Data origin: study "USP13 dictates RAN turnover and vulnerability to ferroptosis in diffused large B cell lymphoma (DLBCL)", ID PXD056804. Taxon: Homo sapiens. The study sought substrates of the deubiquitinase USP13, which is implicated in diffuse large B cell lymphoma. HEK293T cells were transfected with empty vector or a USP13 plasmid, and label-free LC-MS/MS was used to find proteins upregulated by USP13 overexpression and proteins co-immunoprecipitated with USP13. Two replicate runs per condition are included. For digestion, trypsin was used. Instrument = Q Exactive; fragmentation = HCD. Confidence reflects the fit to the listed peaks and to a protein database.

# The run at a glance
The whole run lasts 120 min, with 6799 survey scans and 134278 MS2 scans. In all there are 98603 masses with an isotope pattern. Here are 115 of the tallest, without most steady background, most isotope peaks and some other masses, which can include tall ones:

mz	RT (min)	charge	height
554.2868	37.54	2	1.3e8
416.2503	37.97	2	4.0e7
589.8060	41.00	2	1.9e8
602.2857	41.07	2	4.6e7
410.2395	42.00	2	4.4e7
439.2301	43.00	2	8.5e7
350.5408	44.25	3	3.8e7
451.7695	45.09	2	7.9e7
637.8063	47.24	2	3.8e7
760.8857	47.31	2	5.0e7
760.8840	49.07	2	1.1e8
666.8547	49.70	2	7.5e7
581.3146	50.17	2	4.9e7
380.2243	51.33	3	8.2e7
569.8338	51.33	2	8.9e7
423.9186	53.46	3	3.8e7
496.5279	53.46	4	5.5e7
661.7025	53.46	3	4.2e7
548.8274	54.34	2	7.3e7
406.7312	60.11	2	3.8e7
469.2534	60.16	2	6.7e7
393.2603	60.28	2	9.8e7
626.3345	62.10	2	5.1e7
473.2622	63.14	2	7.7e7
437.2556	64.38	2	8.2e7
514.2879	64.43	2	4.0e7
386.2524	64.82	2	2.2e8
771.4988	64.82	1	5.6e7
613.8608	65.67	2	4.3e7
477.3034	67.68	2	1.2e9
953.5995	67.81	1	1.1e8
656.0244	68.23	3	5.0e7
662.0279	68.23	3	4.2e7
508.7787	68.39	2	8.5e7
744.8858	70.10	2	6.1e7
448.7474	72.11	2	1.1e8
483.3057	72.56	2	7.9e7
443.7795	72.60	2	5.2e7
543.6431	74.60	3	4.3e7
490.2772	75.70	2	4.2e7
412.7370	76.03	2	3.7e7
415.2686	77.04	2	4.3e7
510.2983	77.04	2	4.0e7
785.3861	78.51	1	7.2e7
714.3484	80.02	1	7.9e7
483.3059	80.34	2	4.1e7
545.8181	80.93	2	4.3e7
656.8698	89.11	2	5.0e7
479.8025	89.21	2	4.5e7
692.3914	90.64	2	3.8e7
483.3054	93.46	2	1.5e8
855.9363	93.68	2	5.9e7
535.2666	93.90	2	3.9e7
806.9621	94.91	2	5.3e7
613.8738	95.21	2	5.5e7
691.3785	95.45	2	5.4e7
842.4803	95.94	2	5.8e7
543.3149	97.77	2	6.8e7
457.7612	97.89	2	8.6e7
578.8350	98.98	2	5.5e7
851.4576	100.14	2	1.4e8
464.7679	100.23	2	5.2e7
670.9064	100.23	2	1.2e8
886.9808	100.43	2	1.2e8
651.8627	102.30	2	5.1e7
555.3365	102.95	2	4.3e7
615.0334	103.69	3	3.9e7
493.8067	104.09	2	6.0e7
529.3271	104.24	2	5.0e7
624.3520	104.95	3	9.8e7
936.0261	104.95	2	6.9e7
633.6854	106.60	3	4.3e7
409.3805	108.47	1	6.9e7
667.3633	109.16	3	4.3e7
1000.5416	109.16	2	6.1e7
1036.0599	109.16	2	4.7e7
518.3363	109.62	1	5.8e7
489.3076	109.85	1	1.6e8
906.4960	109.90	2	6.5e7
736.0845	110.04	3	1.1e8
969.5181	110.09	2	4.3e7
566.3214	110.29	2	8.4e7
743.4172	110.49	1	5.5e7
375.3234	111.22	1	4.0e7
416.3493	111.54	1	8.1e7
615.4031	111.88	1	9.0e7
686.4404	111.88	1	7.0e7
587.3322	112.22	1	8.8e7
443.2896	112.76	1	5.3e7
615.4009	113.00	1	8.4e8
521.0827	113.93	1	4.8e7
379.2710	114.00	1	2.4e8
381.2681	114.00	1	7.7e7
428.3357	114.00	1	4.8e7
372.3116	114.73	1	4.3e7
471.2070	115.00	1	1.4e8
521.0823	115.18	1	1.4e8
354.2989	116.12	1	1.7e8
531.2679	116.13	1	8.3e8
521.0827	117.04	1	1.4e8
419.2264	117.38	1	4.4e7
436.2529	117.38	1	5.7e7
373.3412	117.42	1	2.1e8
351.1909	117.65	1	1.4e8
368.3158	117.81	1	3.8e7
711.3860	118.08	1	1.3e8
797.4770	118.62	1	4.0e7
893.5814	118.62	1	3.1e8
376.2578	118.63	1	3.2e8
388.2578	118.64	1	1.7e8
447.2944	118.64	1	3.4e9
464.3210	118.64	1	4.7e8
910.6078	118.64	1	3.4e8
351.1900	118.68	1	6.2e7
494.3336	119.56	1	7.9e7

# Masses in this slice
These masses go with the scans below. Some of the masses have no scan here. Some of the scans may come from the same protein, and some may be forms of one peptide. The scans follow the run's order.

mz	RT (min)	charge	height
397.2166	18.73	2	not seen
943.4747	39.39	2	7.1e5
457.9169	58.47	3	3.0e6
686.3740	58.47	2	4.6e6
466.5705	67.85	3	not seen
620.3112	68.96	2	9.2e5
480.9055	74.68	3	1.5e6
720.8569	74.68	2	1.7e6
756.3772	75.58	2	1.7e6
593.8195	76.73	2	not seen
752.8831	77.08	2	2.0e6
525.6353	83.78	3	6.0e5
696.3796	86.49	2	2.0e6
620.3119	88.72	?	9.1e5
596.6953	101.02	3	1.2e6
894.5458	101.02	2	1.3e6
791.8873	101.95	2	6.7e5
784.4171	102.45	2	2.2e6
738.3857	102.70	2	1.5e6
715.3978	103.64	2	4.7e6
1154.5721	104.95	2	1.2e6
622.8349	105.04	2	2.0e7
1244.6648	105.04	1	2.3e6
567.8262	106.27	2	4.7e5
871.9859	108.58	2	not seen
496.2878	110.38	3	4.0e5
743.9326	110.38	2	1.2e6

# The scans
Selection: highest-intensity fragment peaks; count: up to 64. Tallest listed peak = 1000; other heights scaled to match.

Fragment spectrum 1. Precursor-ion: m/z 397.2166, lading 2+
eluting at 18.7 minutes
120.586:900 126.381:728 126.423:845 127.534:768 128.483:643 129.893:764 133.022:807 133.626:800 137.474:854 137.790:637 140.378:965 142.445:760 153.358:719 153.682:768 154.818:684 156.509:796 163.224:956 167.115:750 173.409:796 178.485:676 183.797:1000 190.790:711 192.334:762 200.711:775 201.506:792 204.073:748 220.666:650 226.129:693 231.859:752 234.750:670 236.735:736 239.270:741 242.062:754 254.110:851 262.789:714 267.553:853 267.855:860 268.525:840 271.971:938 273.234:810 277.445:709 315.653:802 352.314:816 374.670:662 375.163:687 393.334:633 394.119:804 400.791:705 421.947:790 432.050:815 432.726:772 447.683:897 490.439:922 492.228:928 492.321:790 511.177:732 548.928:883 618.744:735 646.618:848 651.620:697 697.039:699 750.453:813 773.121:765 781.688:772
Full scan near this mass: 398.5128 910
Ions assigned: b3 +M(+15.99)NI = 375.16 | b6-NH3²⁺ = 315.65
Interpretation: M(+15.99)NISGKK [60%]; or anything else [40%]
Protein: ADP-ribosylation factor GTPase-activating protein 3 (ARFGAP3, Q9NP61), if the peptide is right

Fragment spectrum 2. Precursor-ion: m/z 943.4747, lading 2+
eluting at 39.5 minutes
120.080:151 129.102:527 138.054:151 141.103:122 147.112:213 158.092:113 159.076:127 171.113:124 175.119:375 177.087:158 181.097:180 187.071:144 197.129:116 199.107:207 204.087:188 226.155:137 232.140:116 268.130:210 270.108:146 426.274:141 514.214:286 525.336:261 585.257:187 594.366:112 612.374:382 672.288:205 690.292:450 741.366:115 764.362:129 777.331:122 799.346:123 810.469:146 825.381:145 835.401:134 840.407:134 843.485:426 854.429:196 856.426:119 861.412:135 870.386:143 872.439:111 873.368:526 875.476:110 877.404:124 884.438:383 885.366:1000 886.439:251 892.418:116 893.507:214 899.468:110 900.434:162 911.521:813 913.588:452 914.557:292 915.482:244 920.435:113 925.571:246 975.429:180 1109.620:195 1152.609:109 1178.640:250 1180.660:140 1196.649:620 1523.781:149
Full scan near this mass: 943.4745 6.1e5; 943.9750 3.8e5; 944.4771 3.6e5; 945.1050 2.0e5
Ions assigned: y2 +AS = 177.09 | y7 = 690.29 | y8 +S = 777.33 | y10 +PT = 975.43 | b2 +KP = 226.16 | b4 +VT = 426.27 | b5 +V = 525.34 | b6 +S = 612.37 | b8 +PT = 810.47 | b9 +T = 911.52 | b11 +PT = 1109.62 | b12 +S = 1196.65 | b15 +PTE = 1523.78 | y2-H2O = 159.08 | y7-H2O = 672.29 | b6-H2O = 594.37 | b9-H2O = 893.51 | b12-H2O = 1178.64 | PTEGE internal = 514.21
Interpretation: KPVTVSPTTPTSPTEGEAS [99%]
Protein: Cytoplasmic dynein 1 light intermediate chain 1 (DYNC1LI1, Q9Y6G9)

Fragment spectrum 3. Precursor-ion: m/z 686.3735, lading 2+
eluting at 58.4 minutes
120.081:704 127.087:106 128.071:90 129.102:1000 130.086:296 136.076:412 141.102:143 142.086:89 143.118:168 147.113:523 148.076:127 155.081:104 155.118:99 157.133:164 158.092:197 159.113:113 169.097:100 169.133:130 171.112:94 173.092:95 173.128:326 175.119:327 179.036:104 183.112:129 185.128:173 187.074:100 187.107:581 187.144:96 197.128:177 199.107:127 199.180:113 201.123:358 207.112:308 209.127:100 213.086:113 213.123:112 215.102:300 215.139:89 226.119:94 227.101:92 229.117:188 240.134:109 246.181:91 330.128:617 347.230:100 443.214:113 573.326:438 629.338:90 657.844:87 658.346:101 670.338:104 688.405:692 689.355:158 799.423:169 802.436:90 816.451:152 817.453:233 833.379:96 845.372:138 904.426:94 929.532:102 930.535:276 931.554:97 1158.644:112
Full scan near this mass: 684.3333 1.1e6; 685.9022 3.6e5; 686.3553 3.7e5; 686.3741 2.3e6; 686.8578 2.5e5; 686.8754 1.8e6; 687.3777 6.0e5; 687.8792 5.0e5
Ions assigned: y1 +K = 147.11 | y2 +V = 246.18 | y3 +T = 347.23 | y5 +PE = 573.33 | y7 +KD = 816.45 | y8 +L = 929.53 | b2 +N(+0.98)V = 215.10 | b3 +D = 330.13 | b4 +I = 443.21 | b7 +LKD = 799.42 | y1-H2O = 129.10 | y1-NH3 = 130.09 | y6-H2O = 670.34 | a2 = 187.11
Interpretation: N(+0.98)VDILKDPETVK [99%]
Protein: Exportin-1 (XPO1, O14980)

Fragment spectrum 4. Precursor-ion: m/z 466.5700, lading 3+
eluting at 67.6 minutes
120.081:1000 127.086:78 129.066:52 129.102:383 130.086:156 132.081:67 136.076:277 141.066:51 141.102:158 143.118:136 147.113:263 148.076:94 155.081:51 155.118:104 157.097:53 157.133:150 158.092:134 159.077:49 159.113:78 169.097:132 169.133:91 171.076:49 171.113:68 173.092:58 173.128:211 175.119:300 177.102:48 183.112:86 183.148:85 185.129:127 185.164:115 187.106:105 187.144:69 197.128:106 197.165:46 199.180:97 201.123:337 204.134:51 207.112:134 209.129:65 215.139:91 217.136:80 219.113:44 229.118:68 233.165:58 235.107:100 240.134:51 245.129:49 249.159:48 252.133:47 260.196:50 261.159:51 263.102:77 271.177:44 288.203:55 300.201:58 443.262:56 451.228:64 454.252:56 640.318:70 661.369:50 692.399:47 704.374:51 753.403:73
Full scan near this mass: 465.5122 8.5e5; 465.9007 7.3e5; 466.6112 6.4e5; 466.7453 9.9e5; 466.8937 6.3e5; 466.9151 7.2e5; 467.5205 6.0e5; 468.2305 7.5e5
Ions assigned: y1 +R = 175.12 | y4 +HAA = 454.25 | y6 +AD = 640.32 | y7 +L = 753.40 | b2 +PA = 169.10 | y1-NH3 = 158.09 | a2 = 141.10
Interpretation: PAIMTMLADHAAR [90%]
Protein: Exportin-1 (XPO1, O14980)

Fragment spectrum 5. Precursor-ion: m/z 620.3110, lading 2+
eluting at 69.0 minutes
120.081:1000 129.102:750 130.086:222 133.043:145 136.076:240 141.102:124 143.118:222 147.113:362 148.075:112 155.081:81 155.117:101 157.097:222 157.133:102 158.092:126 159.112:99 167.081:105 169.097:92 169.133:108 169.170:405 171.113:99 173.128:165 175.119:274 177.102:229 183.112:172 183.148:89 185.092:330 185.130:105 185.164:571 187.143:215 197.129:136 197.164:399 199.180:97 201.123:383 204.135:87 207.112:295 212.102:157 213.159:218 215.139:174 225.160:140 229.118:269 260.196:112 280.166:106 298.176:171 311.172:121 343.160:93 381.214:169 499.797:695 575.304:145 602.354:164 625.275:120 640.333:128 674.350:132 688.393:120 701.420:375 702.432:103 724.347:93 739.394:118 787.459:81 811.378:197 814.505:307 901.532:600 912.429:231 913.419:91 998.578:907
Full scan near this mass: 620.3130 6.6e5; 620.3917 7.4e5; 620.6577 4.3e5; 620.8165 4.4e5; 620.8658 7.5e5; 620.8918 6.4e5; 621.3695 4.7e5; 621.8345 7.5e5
Ions assigned: y3 +YKA = 381.21 | y5 +ED = 625.28 | y6 +V = 724.35 | y7 +S = 811.38 | y8 +T = 912.43 | b2 +LD = 229.12 | a2 = 201.12 | immonium Y = 136.08
Interpretation: LDVTSVEDYKA [90%]
Protein: T-complex protein 1 subunit epsilon (CCT5, P48643)

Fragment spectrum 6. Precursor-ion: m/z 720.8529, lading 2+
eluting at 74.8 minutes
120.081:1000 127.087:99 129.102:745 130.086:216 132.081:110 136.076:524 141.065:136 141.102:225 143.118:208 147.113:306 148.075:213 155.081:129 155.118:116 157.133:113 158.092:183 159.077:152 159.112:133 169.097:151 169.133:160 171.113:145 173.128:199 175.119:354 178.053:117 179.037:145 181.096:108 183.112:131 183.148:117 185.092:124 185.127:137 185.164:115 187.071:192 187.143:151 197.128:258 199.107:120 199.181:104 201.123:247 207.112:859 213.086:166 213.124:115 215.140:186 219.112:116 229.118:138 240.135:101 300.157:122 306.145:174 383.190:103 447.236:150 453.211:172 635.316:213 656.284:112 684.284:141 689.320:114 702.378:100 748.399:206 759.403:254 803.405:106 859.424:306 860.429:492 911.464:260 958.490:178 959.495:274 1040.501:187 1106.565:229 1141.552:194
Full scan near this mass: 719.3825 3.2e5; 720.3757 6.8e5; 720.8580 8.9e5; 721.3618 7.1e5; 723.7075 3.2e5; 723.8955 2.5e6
Ions assigned: y1 +K = 147.11 | y3 +HY = 447.24 | y5 +ST = 635.32 | y6 +L = 748.40 | y7 +Y = 911.46 | y8 +E = 1040.50 | y9 +T = 1141.55 | b2 +AD = 187.07 | b3 +L = 300.16 | y1-H2O = 129.10 | y1-NH3 = 130.09 | b4-H2O = 383.19 | a2 = 159.08 | immonium Y = 136.08
Interpretation: ADLTEYLSTHYK [99%]
Protein: Cytochrome b-c1 complex subunit 1, mitochondrial (UQCRC1, P31930)

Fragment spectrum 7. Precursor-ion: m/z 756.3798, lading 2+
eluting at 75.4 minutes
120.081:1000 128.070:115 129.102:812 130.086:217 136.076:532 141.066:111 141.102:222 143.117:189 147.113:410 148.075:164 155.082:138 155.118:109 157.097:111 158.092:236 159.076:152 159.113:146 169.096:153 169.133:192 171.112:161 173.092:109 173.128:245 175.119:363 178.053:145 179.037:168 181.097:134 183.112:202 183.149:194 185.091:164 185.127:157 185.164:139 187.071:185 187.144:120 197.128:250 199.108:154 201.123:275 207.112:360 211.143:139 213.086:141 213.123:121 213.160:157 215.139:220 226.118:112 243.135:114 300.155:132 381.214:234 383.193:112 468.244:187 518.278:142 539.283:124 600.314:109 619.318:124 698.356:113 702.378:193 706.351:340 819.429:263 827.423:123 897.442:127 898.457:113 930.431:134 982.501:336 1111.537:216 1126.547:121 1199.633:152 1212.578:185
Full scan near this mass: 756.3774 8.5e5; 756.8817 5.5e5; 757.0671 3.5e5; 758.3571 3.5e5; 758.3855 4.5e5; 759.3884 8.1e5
Against scan 6, the neutral mass is about 71.05 Da heavier. Shared peaks include that scan's b2 and b3. Shifted by that mass: that scan's y3 to 518.28 (y4 here), y7 to 982.50 (y8 here), y8 to 1111.54 (y9 here).
Ions assigned: y3 +YKA = 381.21 | y4 +H = 518.28 | y5 +T = 619.32 | y6 +S = 706.35 | y7 +L = 819.43 | y8 +Y = 982.50 | y9 +E = 1111.54 | y10 +T = 1212.58 | b2 +AD = 187.07 | b3 +L = 300.16 | y2-NH3 = 201.12 | b4-H2O = 383.19 | a2 = 159.08 | immonium Y = 136.08
Interpretation: ADLTEYLSTHYKA [99%]
Protein: Cytochrome b-c1 complex subunit 1, mitochondrial (UQCRC1, P31930)

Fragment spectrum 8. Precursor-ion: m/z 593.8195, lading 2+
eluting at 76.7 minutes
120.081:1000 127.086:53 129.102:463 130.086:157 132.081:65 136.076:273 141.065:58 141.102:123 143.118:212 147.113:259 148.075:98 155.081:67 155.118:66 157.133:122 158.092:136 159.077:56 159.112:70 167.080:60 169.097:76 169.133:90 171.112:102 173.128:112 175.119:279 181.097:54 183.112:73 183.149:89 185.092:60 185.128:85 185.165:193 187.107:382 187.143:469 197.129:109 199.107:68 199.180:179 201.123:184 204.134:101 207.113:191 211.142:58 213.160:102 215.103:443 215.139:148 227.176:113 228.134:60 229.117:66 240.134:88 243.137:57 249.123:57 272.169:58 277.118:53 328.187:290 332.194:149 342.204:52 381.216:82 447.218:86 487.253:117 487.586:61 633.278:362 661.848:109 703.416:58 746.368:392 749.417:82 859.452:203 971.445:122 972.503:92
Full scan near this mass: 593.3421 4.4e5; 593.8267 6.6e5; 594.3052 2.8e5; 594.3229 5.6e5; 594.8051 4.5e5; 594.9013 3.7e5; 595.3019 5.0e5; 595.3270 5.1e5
Ions assigned: y1 +K = 147.11 | y2 +G = 204.13 | y4 +GA = 332.19 | y5 +D = 447.22 | y7 +GE = 633.28 | y8 +L = 746.37 | y9 +L = 859.45 | b2 +N(+0.98)V = 215.10 | b3 +L = 328.19 | y1-H2O = 129.10 | y1-NH3 = 130.09 | a2 = 187.11
Interpretation: N(+0.98)VLLLGEDGAGK [98%]
Protein: Cytoplasmic dynein 1 light intermediate chain 1 (DYNC1LI1, Q9Y6G9)

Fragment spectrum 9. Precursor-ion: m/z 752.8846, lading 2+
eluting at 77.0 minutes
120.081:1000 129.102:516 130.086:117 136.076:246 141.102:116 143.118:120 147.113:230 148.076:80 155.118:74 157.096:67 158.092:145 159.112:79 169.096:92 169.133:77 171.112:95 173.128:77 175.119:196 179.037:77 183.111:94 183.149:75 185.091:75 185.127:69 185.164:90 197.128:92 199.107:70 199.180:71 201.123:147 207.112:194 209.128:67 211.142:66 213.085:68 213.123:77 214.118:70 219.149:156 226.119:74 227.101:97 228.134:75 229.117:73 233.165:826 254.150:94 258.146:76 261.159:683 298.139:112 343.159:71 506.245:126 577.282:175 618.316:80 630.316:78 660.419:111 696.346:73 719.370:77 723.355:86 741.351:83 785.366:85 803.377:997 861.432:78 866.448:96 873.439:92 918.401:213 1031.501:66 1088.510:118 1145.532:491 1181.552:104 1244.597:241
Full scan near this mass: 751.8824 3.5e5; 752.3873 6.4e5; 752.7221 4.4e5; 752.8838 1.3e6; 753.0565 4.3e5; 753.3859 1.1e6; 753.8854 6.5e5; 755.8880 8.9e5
Ions assigned: y1 +K = 147.11 | y4 +TEE = 506.25 | y5 +A = 577.28 | y7 +PE = 803.38 | y8 +N(+0.98) = 918.40 | y10 +GL = 1088.51 | y11 +G = 1145.53 | y12 +V = 1244.60 | b2 +IF = 261.16 | y1-H2O = 129.10 | y1-NH3 = 130.09 | y2-H2O = 258.15 | y7-H2O = 785.37 | a2 = 233.17 | GL-CO internal = 143.12 | VG internal = 157.10 | GL internal = 171.11 | N(+0.98)P-CO internal = 185.09 | PE-CO internal = 199.11 | LN(+0.98)-CO internal = 201.12 | N(+0.98)P internal = 213.09 | VGG internal = 214.12 | PE internal = 227.10 | GGL internal = 228.13 | LN(+0.98) internal = 229.12 | PEA internal = 298.14 | GGLN(+0.98) internal = 343.16 | immonium F = 120.08
Interpretation: IFVGGLN(+0.98)PEATEEK [99%]
Protein: Isoform 2 of Heterogeneous nuclear ribonucleoprotein A/B (HNRNPAB, Q99729-2) (or a close relative)

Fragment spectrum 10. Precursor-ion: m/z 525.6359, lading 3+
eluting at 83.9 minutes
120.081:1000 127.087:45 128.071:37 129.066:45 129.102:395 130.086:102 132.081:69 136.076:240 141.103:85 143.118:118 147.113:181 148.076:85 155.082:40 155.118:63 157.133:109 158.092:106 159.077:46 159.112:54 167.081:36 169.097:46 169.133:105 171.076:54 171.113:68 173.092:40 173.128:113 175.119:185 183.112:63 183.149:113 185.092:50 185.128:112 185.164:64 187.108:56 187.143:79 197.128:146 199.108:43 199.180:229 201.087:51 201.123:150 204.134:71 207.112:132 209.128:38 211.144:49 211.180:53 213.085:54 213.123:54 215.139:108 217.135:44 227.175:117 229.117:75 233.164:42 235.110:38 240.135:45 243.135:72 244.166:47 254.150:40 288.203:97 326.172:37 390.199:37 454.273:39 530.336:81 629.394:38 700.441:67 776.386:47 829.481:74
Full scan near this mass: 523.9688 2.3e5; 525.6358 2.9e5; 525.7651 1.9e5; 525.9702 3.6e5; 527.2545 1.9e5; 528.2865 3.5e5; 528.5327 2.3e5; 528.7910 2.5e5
Ions assigned: y1 +R = 175.12 | y2 +L = 288.20 | y3²⁺ +E = 209.13 | y4 +L = 530.34 | y5 +V = 629.39 | y6 +A = 700.44 | y7 +E = 829.48 | y1-NH3 = 158.09 | b2-NH3 = 169.10 | immonium F = 120.08
Interpretation: KGGKEFVEAVLELR [99%]
Protein: Core histone macro-H2A.1 (MACROH2A1, O75367)

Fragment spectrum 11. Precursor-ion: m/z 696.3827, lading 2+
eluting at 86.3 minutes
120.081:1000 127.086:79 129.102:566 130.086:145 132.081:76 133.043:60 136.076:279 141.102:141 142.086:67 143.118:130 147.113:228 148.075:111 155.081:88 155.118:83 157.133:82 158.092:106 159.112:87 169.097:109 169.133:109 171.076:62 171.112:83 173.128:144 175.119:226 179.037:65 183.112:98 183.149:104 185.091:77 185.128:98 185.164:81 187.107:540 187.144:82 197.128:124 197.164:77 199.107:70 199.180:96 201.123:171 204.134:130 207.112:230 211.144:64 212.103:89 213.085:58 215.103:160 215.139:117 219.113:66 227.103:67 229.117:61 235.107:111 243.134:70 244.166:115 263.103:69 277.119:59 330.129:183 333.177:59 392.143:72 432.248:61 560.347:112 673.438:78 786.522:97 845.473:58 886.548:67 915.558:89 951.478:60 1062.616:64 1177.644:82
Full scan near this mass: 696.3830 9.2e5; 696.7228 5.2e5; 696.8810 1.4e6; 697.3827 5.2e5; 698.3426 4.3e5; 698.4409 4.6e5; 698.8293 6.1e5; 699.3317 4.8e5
Ions assigned: y1 +K = 147.11 | y2 +G = 204.13 | y3 +E = 333.18 | y4 +V = 432.25 | y5 +K = 560.35 | y7 +LI = 786.52 | y8 +E = 915.56 | y9 +F = 1062.62 | y10 +D = 1177.64 | b2 +DV = 215.10 | b3 +D = 330.13 | y1-H2O = 129.10 | y1-NH3 = 130.09 | a2 = 187.11 | DFE internal = 392.14 | immonium F = 120.08
Interpretation: DVDFELIKVEGK [99%]
Protein: T-complex protein 1 subunit epsilon (CCT5, P48643)

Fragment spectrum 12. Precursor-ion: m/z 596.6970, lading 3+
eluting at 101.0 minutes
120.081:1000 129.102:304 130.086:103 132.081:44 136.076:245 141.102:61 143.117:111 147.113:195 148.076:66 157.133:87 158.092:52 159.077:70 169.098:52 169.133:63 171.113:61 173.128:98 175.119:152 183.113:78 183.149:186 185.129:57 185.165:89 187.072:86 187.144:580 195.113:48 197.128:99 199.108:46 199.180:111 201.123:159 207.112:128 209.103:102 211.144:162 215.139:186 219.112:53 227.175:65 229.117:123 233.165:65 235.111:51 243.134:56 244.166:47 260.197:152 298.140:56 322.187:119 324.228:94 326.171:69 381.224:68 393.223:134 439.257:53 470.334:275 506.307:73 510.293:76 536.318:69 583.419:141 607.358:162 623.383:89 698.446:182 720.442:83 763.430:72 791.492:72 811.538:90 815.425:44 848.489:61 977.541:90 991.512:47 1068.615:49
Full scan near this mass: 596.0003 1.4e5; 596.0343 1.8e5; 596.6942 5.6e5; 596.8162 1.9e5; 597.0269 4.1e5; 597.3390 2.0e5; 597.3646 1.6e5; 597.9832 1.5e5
Ions assigned: y1 +K = 147.11 | y2 +L = 260.20 | y3²⁺ +I = 187.14 | y4 +P = 470.33 | y5 +L = 583.42 | y6 +D = 698.45 | y7 +L = 811.54 | y10 +AGE = 1068.62 | b2 +TL = 215.14 | b5 +LAH = 536.32 | b6 +A = 607.36 | b7 +I = 720.44 | b9 +AG = 848.49 | b10 +E = 977.54 | y1-H2O = 129.10 | y1-NH3 = 130.09 | b2-H2O = 197.13 | LAH internal = 322.19 | LPI internal = 324.23 | DLP internal = 326.17 | LAHA internal = 393.22 | LDLP internal = 439.26
Interpretation: TLLAHAIAGELDLPILK [99%]
Protein: Nuclear valosin-containing protein-like (NVL, O15381)

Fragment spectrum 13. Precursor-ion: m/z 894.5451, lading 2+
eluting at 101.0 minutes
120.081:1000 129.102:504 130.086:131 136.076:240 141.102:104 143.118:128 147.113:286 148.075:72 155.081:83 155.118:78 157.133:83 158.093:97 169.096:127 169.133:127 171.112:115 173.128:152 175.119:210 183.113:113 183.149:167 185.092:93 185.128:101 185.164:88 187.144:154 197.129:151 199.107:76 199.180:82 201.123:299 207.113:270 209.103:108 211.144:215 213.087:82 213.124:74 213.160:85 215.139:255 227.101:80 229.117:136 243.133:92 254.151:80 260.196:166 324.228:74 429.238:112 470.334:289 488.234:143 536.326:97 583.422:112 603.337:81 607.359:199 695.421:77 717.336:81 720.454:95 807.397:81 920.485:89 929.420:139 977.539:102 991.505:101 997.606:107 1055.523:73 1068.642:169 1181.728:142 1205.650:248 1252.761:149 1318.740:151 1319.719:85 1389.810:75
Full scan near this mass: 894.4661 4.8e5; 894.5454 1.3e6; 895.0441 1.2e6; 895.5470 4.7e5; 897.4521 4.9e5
The same neutral mass as scan 12, at another charge and at about the same time. The peaks in common include scan 12's b5, b6, b7, b10, y1, y2, y4 and y5.
Ions assigned: y1 +K = 147.11 | y2 +L = 260.20 | y4 +PI = 470.33 | y5 +L = 583.42 | y9 = 997.61 | y10 +A = 1068.64 | y11 +I = 1181.73 | y12 +A = 1252.76 | y13 +H = 1389.81 | y13²⁺ = 695.42 | b2 +TL = 215.14 | b5 +LAH = 536.33 | b6 +A = 607.36 | b7 +I = 720.45 | b10 +AGE = 977.54 | b12 +LD = 1205.65 | b12²⁺ = 603.34 | b13 +L = 1318.74 | y1-H2O = 129.10 | y1-NH3 = 130.09 | b2-H2O = 197.13 | a2 = 187.14 | LPI internal = 324.23
Interpretation: TLLAHAIAGELDLPILK [99%]
Protein: Nuclear valosin-containing protein-like (NVL, O15381)

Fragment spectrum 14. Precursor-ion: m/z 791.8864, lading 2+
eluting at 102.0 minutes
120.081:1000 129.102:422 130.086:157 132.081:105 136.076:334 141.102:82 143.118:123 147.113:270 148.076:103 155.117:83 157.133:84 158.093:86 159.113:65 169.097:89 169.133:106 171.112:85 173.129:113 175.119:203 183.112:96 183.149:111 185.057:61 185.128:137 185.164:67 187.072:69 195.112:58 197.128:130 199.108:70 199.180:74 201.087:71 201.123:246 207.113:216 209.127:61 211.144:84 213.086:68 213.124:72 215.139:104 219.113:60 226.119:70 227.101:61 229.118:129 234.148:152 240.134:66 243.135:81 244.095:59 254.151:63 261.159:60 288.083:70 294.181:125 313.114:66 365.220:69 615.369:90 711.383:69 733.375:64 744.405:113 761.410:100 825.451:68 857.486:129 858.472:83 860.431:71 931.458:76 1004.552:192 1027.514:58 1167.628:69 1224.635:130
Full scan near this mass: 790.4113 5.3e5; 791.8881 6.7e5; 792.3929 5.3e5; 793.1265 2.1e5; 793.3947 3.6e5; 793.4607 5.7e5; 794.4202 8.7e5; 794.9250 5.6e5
Ions assigned: y1 +K = 147.11 | y2 +F = 294.18 | y3 +A = 365.22 | y5 +HL = 615.37 | y6 +E = 744.41 | y7 +L = 857.49 | y8 +F = 1004.55 | y9 +Y = 1167.63 | y10 +G = 1224.64 | b3 +N(+0.98)N(+0.98)G = 288.08 | y1-H2O = 129.10 | y1-NH3 = 130.09 | N(+0.98)GA internal = 244.10 | immonium F = 120.08 | immonium Y = 136.08
Interpretation: N(+0.98)N(+0.98)GAGYFLEHLAFK [95%]
Protein: Cytochrome b-c1 complex subunit 1, mitochondrial (UQCRC1, P31930)

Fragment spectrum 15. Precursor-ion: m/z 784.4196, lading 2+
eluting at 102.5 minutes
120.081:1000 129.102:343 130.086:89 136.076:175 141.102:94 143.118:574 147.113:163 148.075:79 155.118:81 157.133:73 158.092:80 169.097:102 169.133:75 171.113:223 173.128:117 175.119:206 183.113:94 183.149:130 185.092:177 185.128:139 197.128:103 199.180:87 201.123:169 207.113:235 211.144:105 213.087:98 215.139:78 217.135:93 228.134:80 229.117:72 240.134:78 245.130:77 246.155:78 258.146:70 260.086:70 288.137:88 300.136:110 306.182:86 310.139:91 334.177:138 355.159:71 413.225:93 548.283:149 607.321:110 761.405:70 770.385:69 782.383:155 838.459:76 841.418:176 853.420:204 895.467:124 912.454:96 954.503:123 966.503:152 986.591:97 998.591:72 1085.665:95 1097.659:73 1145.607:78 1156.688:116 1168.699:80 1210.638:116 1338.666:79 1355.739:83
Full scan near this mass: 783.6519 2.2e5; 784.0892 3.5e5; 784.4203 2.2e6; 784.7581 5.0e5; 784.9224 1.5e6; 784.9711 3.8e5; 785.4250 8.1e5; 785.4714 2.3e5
Ions assigned: y1 +K = 147.11 | y7 = 761.41 | y11 = 1145.61 | y13 +PL = 1355.74 | b2 +N(+0.98)P = 213.09 | b3 +P = 310.14 | y1-H2O = 129.10 | y1-NH3 = 130.09 | y2-H2O = 258.15 | a2 = 185.09
Interpretation: N(+0.98)PPLAEALLSGDLEK [70%]; or anything else [30%]
Protein: Protein DDI1 homolog 2 (DDI2, Q5TDH0), if the peptide is right

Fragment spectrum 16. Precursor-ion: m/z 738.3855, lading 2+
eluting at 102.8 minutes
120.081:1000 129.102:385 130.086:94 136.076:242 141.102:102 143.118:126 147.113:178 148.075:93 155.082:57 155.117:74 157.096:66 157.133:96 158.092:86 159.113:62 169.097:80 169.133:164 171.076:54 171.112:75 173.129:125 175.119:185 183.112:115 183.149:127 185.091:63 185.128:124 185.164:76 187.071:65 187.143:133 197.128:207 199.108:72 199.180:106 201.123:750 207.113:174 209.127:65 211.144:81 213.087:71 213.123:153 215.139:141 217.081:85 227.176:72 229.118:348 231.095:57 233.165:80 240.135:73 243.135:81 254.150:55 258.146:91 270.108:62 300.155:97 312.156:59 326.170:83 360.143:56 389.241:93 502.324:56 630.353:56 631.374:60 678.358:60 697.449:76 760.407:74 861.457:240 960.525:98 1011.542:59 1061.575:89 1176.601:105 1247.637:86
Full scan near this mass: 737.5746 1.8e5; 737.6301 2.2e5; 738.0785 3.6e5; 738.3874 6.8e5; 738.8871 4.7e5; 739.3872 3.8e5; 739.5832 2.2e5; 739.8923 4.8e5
Ions assigned: y1 +K = 147.11 | y3 +LE = 389.24 | y4 +I = 502.32 | y6 +EE = 760.41 | y7 +T = 861.46 | y8 +V = 960.53 | y9 +T = 1061.58 | y10 +N(+0.98) = 1176.60 | y11 +A = 1247.64 | b2 +N(+0.98)L = 229.12 | b3 +A = 300.16 | y1-H2O = 129.10 | y1-NH3 = 130.09 | y2-H2O = 258.15 | a2 = 201.12 | TEE internal = 360.14
Interpretation: N(+0.98)LAN(+0.98)TVTEEILEK [95%]
Protein: Heterogeneous nuclear ribonucleoprotein Q (SYNCRIP, O60506)

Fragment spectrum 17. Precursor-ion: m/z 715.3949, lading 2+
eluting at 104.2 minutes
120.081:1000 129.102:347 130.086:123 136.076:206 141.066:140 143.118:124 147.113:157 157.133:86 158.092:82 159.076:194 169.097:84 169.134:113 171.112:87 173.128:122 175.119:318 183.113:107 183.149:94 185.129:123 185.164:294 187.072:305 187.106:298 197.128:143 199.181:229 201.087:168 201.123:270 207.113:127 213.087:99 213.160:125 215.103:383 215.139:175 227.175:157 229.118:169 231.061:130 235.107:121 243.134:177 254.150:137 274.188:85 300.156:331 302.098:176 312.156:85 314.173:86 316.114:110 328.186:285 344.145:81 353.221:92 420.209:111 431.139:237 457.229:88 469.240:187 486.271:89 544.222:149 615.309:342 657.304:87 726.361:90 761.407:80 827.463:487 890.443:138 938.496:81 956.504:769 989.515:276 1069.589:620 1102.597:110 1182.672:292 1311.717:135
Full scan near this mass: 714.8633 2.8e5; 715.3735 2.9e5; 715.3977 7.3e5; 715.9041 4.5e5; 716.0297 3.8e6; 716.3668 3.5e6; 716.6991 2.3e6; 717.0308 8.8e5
Ions assigned: y1 +K = 147.11 | y4 +DTG = 420.21 | y7 +DII = 761.41 | y8 +E = 890.44 | y9 +V = 989.52 | y10 +I = 1102.60 | b2 +N(+0.98)V = 215.10 | b3 +L = 328.19 | y1-H2O = 129.10 | y1-NH3 = 130.09 | a2 = 187.11
Interpretation: N(+0.98)VLIVEDIIDTGK [98%]
Protein: Hypoxanthine-guanine phosphoribosyltransferase (HPRT1, P00492)

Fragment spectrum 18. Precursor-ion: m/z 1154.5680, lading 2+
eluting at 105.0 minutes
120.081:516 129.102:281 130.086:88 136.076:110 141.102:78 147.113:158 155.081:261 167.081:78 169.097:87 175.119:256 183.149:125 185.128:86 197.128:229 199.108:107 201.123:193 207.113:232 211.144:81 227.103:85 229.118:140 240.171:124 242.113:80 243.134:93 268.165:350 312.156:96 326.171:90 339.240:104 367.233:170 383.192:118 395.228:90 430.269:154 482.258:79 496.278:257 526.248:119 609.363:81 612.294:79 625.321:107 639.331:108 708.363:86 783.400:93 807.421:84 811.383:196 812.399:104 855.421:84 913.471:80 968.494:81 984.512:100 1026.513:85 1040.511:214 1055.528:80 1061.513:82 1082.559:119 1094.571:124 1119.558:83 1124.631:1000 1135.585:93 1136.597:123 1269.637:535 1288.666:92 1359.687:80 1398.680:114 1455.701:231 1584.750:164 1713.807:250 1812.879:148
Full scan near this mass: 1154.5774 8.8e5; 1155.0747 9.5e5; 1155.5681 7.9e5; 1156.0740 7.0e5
Ions assigned: y1 +K = 147.11 | y3 +FT = 395.23 | y5 +TL = 609.36 | y11 = 1269.64 | y12 +E = 1398.68 | y13 +G = 1455.70 | y14 +E = 1584.75 | y15 +Q(+0.98) = 1713.81 | y16 +V = 1812.88 | y19²⁺ +PGL = 1040.51 | b2 +N(+0.98)L = 229.12 | b3 +P = 326.17 | b4 +G = 383.19 | b5 +L = 496.28 | y1-H2O = 129.10 | y1-NH3 = 130.09 | a2 = 201.12 | LPG internal = 268.17 | PGLV internal = 367.23 | PGLVQ(+0.98)E internal = 625.32 | immonium F = 120.08
Interpretation: N(+0.98)LPGLVQ(+0.98)EGEPFSEEATLFTK [95%]
Protein: Staphylococcal nuclease domain-containing protein 1 (SND1, Q7KZF4)

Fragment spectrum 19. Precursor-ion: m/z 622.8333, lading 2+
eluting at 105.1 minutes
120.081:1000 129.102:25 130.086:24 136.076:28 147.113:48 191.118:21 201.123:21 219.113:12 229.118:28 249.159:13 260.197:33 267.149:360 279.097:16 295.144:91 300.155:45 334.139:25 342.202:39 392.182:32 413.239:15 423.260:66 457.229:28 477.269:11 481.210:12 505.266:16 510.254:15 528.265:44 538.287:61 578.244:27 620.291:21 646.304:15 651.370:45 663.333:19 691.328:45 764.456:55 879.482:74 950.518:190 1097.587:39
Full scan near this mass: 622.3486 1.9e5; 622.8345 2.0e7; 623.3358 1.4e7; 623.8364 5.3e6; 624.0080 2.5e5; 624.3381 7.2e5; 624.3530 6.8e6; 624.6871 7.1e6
Ions assigned: y1 +K = 147.11 | y2 +I = 260.20 | y3 +Y = 423.26 | y4 +D = 538.29 | y5 +L = 651.37 | y6 +L = 764.46 | y7 +D = 879.48 | y8 +A = 950.52 | y9 +F = 1097.59 | b2 +FF = 295.14 | b4 +AD = 481.21 | y1-H2O = 129.10 | y1-NH3 = 130.09 | a2 = 267.15 | FA-CO internal = 191.12 | DL-CO internal = 201.12 | FA internal = 219.11 | DL internal = 229.12 | DY internal = 279.10 | ADL internal = 300.16 | FAD internal = 334.14 | DLL internal = 342.20 | LDY internal = 392.18 | ADLL internal = 413.24 | DLLD internal = 457.23 | LLDY internal = 505.27 | immonium F = 120.08 | immonium Y = 136.08
Interpretation: FFADLLDYIK [99%]
Protein: Hypoxanthine-guanine phosphoribosyltransferase (HPRT1, P00492)

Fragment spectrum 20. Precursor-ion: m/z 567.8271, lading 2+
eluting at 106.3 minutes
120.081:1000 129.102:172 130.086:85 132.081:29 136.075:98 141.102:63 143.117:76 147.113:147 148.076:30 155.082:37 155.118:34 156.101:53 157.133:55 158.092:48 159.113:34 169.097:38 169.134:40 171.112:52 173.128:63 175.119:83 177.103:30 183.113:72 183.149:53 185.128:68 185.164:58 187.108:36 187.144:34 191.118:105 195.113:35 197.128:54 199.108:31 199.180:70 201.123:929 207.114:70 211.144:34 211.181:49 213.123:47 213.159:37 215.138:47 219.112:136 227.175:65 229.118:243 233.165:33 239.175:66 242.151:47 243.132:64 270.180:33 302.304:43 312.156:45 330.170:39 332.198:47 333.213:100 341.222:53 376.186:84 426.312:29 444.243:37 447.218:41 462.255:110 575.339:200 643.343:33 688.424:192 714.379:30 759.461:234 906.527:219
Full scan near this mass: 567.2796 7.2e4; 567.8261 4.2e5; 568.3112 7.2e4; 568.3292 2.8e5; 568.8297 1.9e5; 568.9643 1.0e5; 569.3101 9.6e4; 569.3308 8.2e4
Ions assigned: y1 +K = 147.11 | y3 +SV = 333.21 | y4 +Q(+0.98) = 462.26 | y5 +L = 575.34 | y6 +I = 688.42 | y7 +A = 759.46 | y8 +F = 906.53 | b2 +N(+0.98)I = 229.12 | b3 +F = 376.19 | b4 +A = 447.22 | y1-H2O = 129.10 | y1-NH3 = 130.09 | y4-H2O = 444.24 | a2 = 201.12 | AI-CO internal = 157.13 | SV-CO internal = 159.11 | SV-H2O internal = 169.10 | AI internal = 185.13 | SV internal = 187.11 | FA-CO internal = 191.12 | IL-CO internal = 199.18 | LQ(+0.98)-CO internal = 215.14 | FA internal = 219.11 | IL internal = 227.18 | LQ(+0.98) internal = 243.13 | IFA internal = 332.20 | immonium F = 120.08
Interpretation: N(+0.98)IFAILQ(+0.98)SVK [98%]
Protein: Parafibromin (CDC73, Q6P1J9)

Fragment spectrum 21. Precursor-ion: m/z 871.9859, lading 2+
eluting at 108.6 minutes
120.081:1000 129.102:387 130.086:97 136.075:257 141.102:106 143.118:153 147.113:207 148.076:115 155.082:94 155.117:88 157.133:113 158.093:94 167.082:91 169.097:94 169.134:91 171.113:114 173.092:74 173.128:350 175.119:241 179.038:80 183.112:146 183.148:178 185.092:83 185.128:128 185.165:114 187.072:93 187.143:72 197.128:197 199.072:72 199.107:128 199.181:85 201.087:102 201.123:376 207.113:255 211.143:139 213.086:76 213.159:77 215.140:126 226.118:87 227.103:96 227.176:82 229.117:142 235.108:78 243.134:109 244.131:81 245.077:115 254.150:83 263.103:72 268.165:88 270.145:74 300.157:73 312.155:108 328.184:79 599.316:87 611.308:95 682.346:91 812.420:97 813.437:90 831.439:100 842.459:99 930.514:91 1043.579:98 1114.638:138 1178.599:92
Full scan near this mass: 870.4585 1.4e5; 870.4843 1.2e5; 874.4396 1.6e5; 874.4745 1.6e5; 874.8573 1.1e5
Ions assigned: y7 = 831.44 | y8 +V = 930.51 | y9 +L = 1043.58 | y10 +A = 1114.64 | b2 +SL = 201.12 | b8 = 813.44 | b2-H2O = 183.11 | b3-H2O = 254.15 | b6-H2O = 611.31 | b7-H2O = 682.35 | a2 = 173.13
Interpretation: SLADELALVDVLEDKL [80%]; or anything else [20%]
Protein: L-lactate dehydrogenase B chain (LDHB, P07195), if the peptide is right

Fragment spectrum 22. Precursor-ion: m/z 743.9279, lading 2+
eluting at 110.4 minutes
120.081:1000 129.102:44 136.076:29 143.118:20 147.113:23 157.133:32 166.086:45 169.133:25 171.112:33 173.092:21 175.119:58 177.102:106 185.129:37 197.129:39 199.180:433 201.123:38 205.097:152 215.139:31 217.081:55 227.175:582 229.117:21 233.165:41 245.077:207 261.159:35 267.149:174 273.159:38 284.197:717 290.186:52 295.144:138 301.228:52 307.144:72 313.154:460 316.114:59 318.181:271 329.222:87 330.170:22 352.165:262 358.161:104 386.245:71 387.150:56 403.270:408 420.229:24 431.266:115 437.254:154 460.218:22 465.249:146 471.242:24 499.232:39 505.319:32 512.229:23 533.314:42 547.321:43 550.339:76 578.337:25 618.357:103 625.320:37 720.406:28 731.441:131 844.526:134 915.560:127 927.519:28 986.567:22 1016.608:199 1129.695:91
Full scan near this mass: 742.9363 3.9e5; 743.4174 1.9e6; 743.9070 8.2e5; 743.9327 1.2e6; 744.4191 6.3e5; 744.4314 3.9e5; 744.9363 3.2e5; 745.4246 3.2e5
Ions assigned: y1 +R = 175.12 | y5 = 547.32 | y6 +A = 618.36 | y7 +L = 731.44 | y8 +I = 844.53 | y9 +A = 915.56 | y10 +T = 1016.61 | y11 +L = 1129.70 | b2 +N(+0.98)E = 245.08 | b3 +I = 358.16 | b4 +L = 471.24 | b6-H2O = 625.32 | a2 = 217.08 | a3 = 330.17
Interpretation: N(+0.98)EILTAILASLTAR [98%]
Protein: Alpha-ketoglutarate-dependent dioxygenase FTO (FTO, Q9C0B1)

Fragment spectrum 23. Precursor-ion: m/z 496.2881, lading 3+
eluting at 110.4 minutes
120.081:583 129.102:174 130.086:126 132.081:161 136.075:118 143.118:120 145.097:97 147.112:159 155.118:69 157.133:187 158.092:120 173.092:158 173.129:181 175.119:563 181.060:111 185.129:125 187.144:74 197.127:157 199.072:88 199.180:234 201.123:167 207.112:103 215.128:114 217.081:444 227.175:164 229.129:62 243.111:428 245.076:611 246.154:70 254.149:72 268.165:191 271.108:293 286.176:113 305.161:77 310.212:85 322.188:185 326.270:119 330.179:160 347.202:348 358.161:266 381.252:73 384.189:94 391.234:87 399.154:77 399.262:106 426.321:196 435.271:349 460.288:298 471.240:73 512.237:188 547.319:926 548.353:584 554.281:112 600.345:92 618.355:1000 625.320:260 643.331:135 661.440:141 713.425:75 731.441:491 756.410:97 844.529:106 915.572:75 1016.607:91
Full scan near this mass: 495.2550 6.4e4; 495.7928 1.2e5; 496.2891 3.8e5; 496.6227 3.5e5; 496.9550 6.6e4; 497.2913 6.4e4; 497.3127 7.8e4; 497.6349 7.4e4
The same neutral mass as scan 22, at another charge and at about the same time. The peaks in common include scan 22's b4, y1, y5, y6, y7, y8, y9 and y10.
Ions assigned: y1 +R = 175.12 | y2 +A = 246.15 | y3 +T = 347.20 | y4 +L = 460.29 | y5 +S = 547.32 | y6 +A = 618.36 | y7 +L = 731.44 | y8 +I = 844.53 | y9 +A = 915.57 | y10 +T = 1016.61 | b2 +N(+0.98)E = 245.08 | b3 +I = 358.16 | b4 +L = 471.24 | b6 +TA = 643.33 | b7 +I = 756.41 | y1-NH3 = 158.09 | y2-NH3 = 229.13 | y3-NH3 = 330.18 | y6-H2O = 600.35 | y7-H2O = 713.43 | b5-H2O = 554.28 | b6-H2O = 625.32 | a2 = 217.08 | TA-CO internal = 145.10 | AI-CO internal = 157.13 | TA internal = 173.09 | SL-CO internal = 173.13 | AI internal = 185.13 | IL-CO internal = 199.18 | SL internal = 201.12 | IL internal = 227.18 | LTA-H2O internal = 268.17 | LTA internal = 286.18 | ILTA internal = 399.26
Interpretation: N(+0.98)EILTAILASLTAR [98%]
Protein: Alpha-ketoglutarate-dependent dioxygenase FTO (FTO, Q9C0B1)

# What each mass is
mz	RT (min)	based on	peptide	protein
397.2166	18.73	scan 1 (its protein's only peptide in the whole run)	M(+15.99)NISGKK (uncertain)	ARFGAP3, if the peptide is right (rests on one peptide)
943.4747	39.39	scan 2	KPVTVSPTTPTSPTEGEAS	DYNC1LI1
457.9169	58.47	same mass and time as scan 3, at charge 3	N(+0.98)VDILKDPETVK	XPO1
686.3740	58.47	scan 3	N(+0.98)VDILKDPETVK	XPO1
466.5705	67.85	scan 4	PAIMTMLADHAAR	XPO1
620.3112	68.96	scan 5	LDVTSVEDYKA	CCT5
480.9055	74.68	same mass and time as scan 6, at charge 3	ADLTEYLSTHYK	UQCRC1
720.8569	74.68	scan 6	ADLTEYLSTHYK	UQCRC1
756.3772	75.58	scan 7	ADLTEYLSTHYKA	UQCRC1
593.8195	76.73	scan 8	N(+0.98)VLLLGEDGAGK	DYNC1LI1
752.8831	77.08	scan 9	IFVGGLN(+0.98)PEATEEK	HNRNPAB (or a close relative)
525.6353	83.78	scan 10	KGGKEFVEAVLELR	MACROH2A1
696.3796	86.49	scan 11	DVDFELIKVEGK	CCT5
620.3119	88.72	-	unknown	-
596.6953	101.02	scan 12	TLLAHAIAGELDLPILK	NVL
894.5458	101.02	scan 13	TLLAHAIAGELDLPILK	NVL
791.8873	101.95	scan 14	N(+0.98)N(+0.98)GAGYFLEHLAFK	UQCRC1
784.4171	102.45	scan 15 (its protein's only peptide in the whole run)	N(+0.98)PPLAEALLSGDLEK (uncertain)	DDI2, if the peptide is right (rests on one peptide)
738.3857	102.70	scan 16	N(+0.98)LAN(+0.98)TVTEEILEK	SYNCRIP
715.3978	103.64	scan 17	N(+0.98)VLIVEDIIDTGK	HPRT1
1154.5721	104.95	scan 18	N(+0.98)LPGLVQ(+0.98)EGEPFSEEATLFTK	SND1
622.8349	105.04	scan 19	FFADLLDYIK	HPRT1
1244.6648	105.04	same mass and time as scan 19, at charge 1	FFADLLDYIK	HPRT1
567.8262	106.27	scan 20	N(+0.98)IFAILQ(+0.98)SVK	CDC73
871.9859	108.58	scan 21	SLADELALVDVLEDKL (uncertain)	LDHB, if the peptide is right
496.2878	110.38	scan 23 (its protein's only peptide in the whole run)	N(+0.98)EILTAILASLTAR	FTO (rests on one peptide)
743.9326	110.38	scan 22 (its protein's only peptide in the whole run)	N(+0.98)EILTAILASLTAR	FTO (rests on one peptide)

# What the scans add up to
- Scans 2 and 8: 2 peptides of Cytoplasmic dynein 1 light intermediate chain 1 (DYNC1LI1, Q9Y6G9). These scans cover residues 69-80 and 505-523 of its 523 residues.
- Scans 3 and 4: 2 peptides of Exportin-1 (XPO1, O14980). These scans cover residues 2-14 and 675-686 of its 1071 residues.
- Scans 5 and 11: 2 peptides of T-complex protein 1 subunit epsilon (CCT5, P48643). These scans cover residues 203-214 and 266-276 of its 541 residues.
- Scans 6, 7 and 14: 3 peptides of Cytochrome b-c1 complex subunit 1, mitochondrial (UQCRC1, P31930). These scans cover residues 86-99 and 214-226 of its 480 residues.
- Scans 17 and 19: 2 peptides of Hypoxanthine-guanine phosphoribosyltransferase (HPRT1, P00492). These scans cover residues 74-83 and 129-141 of its 218 residues.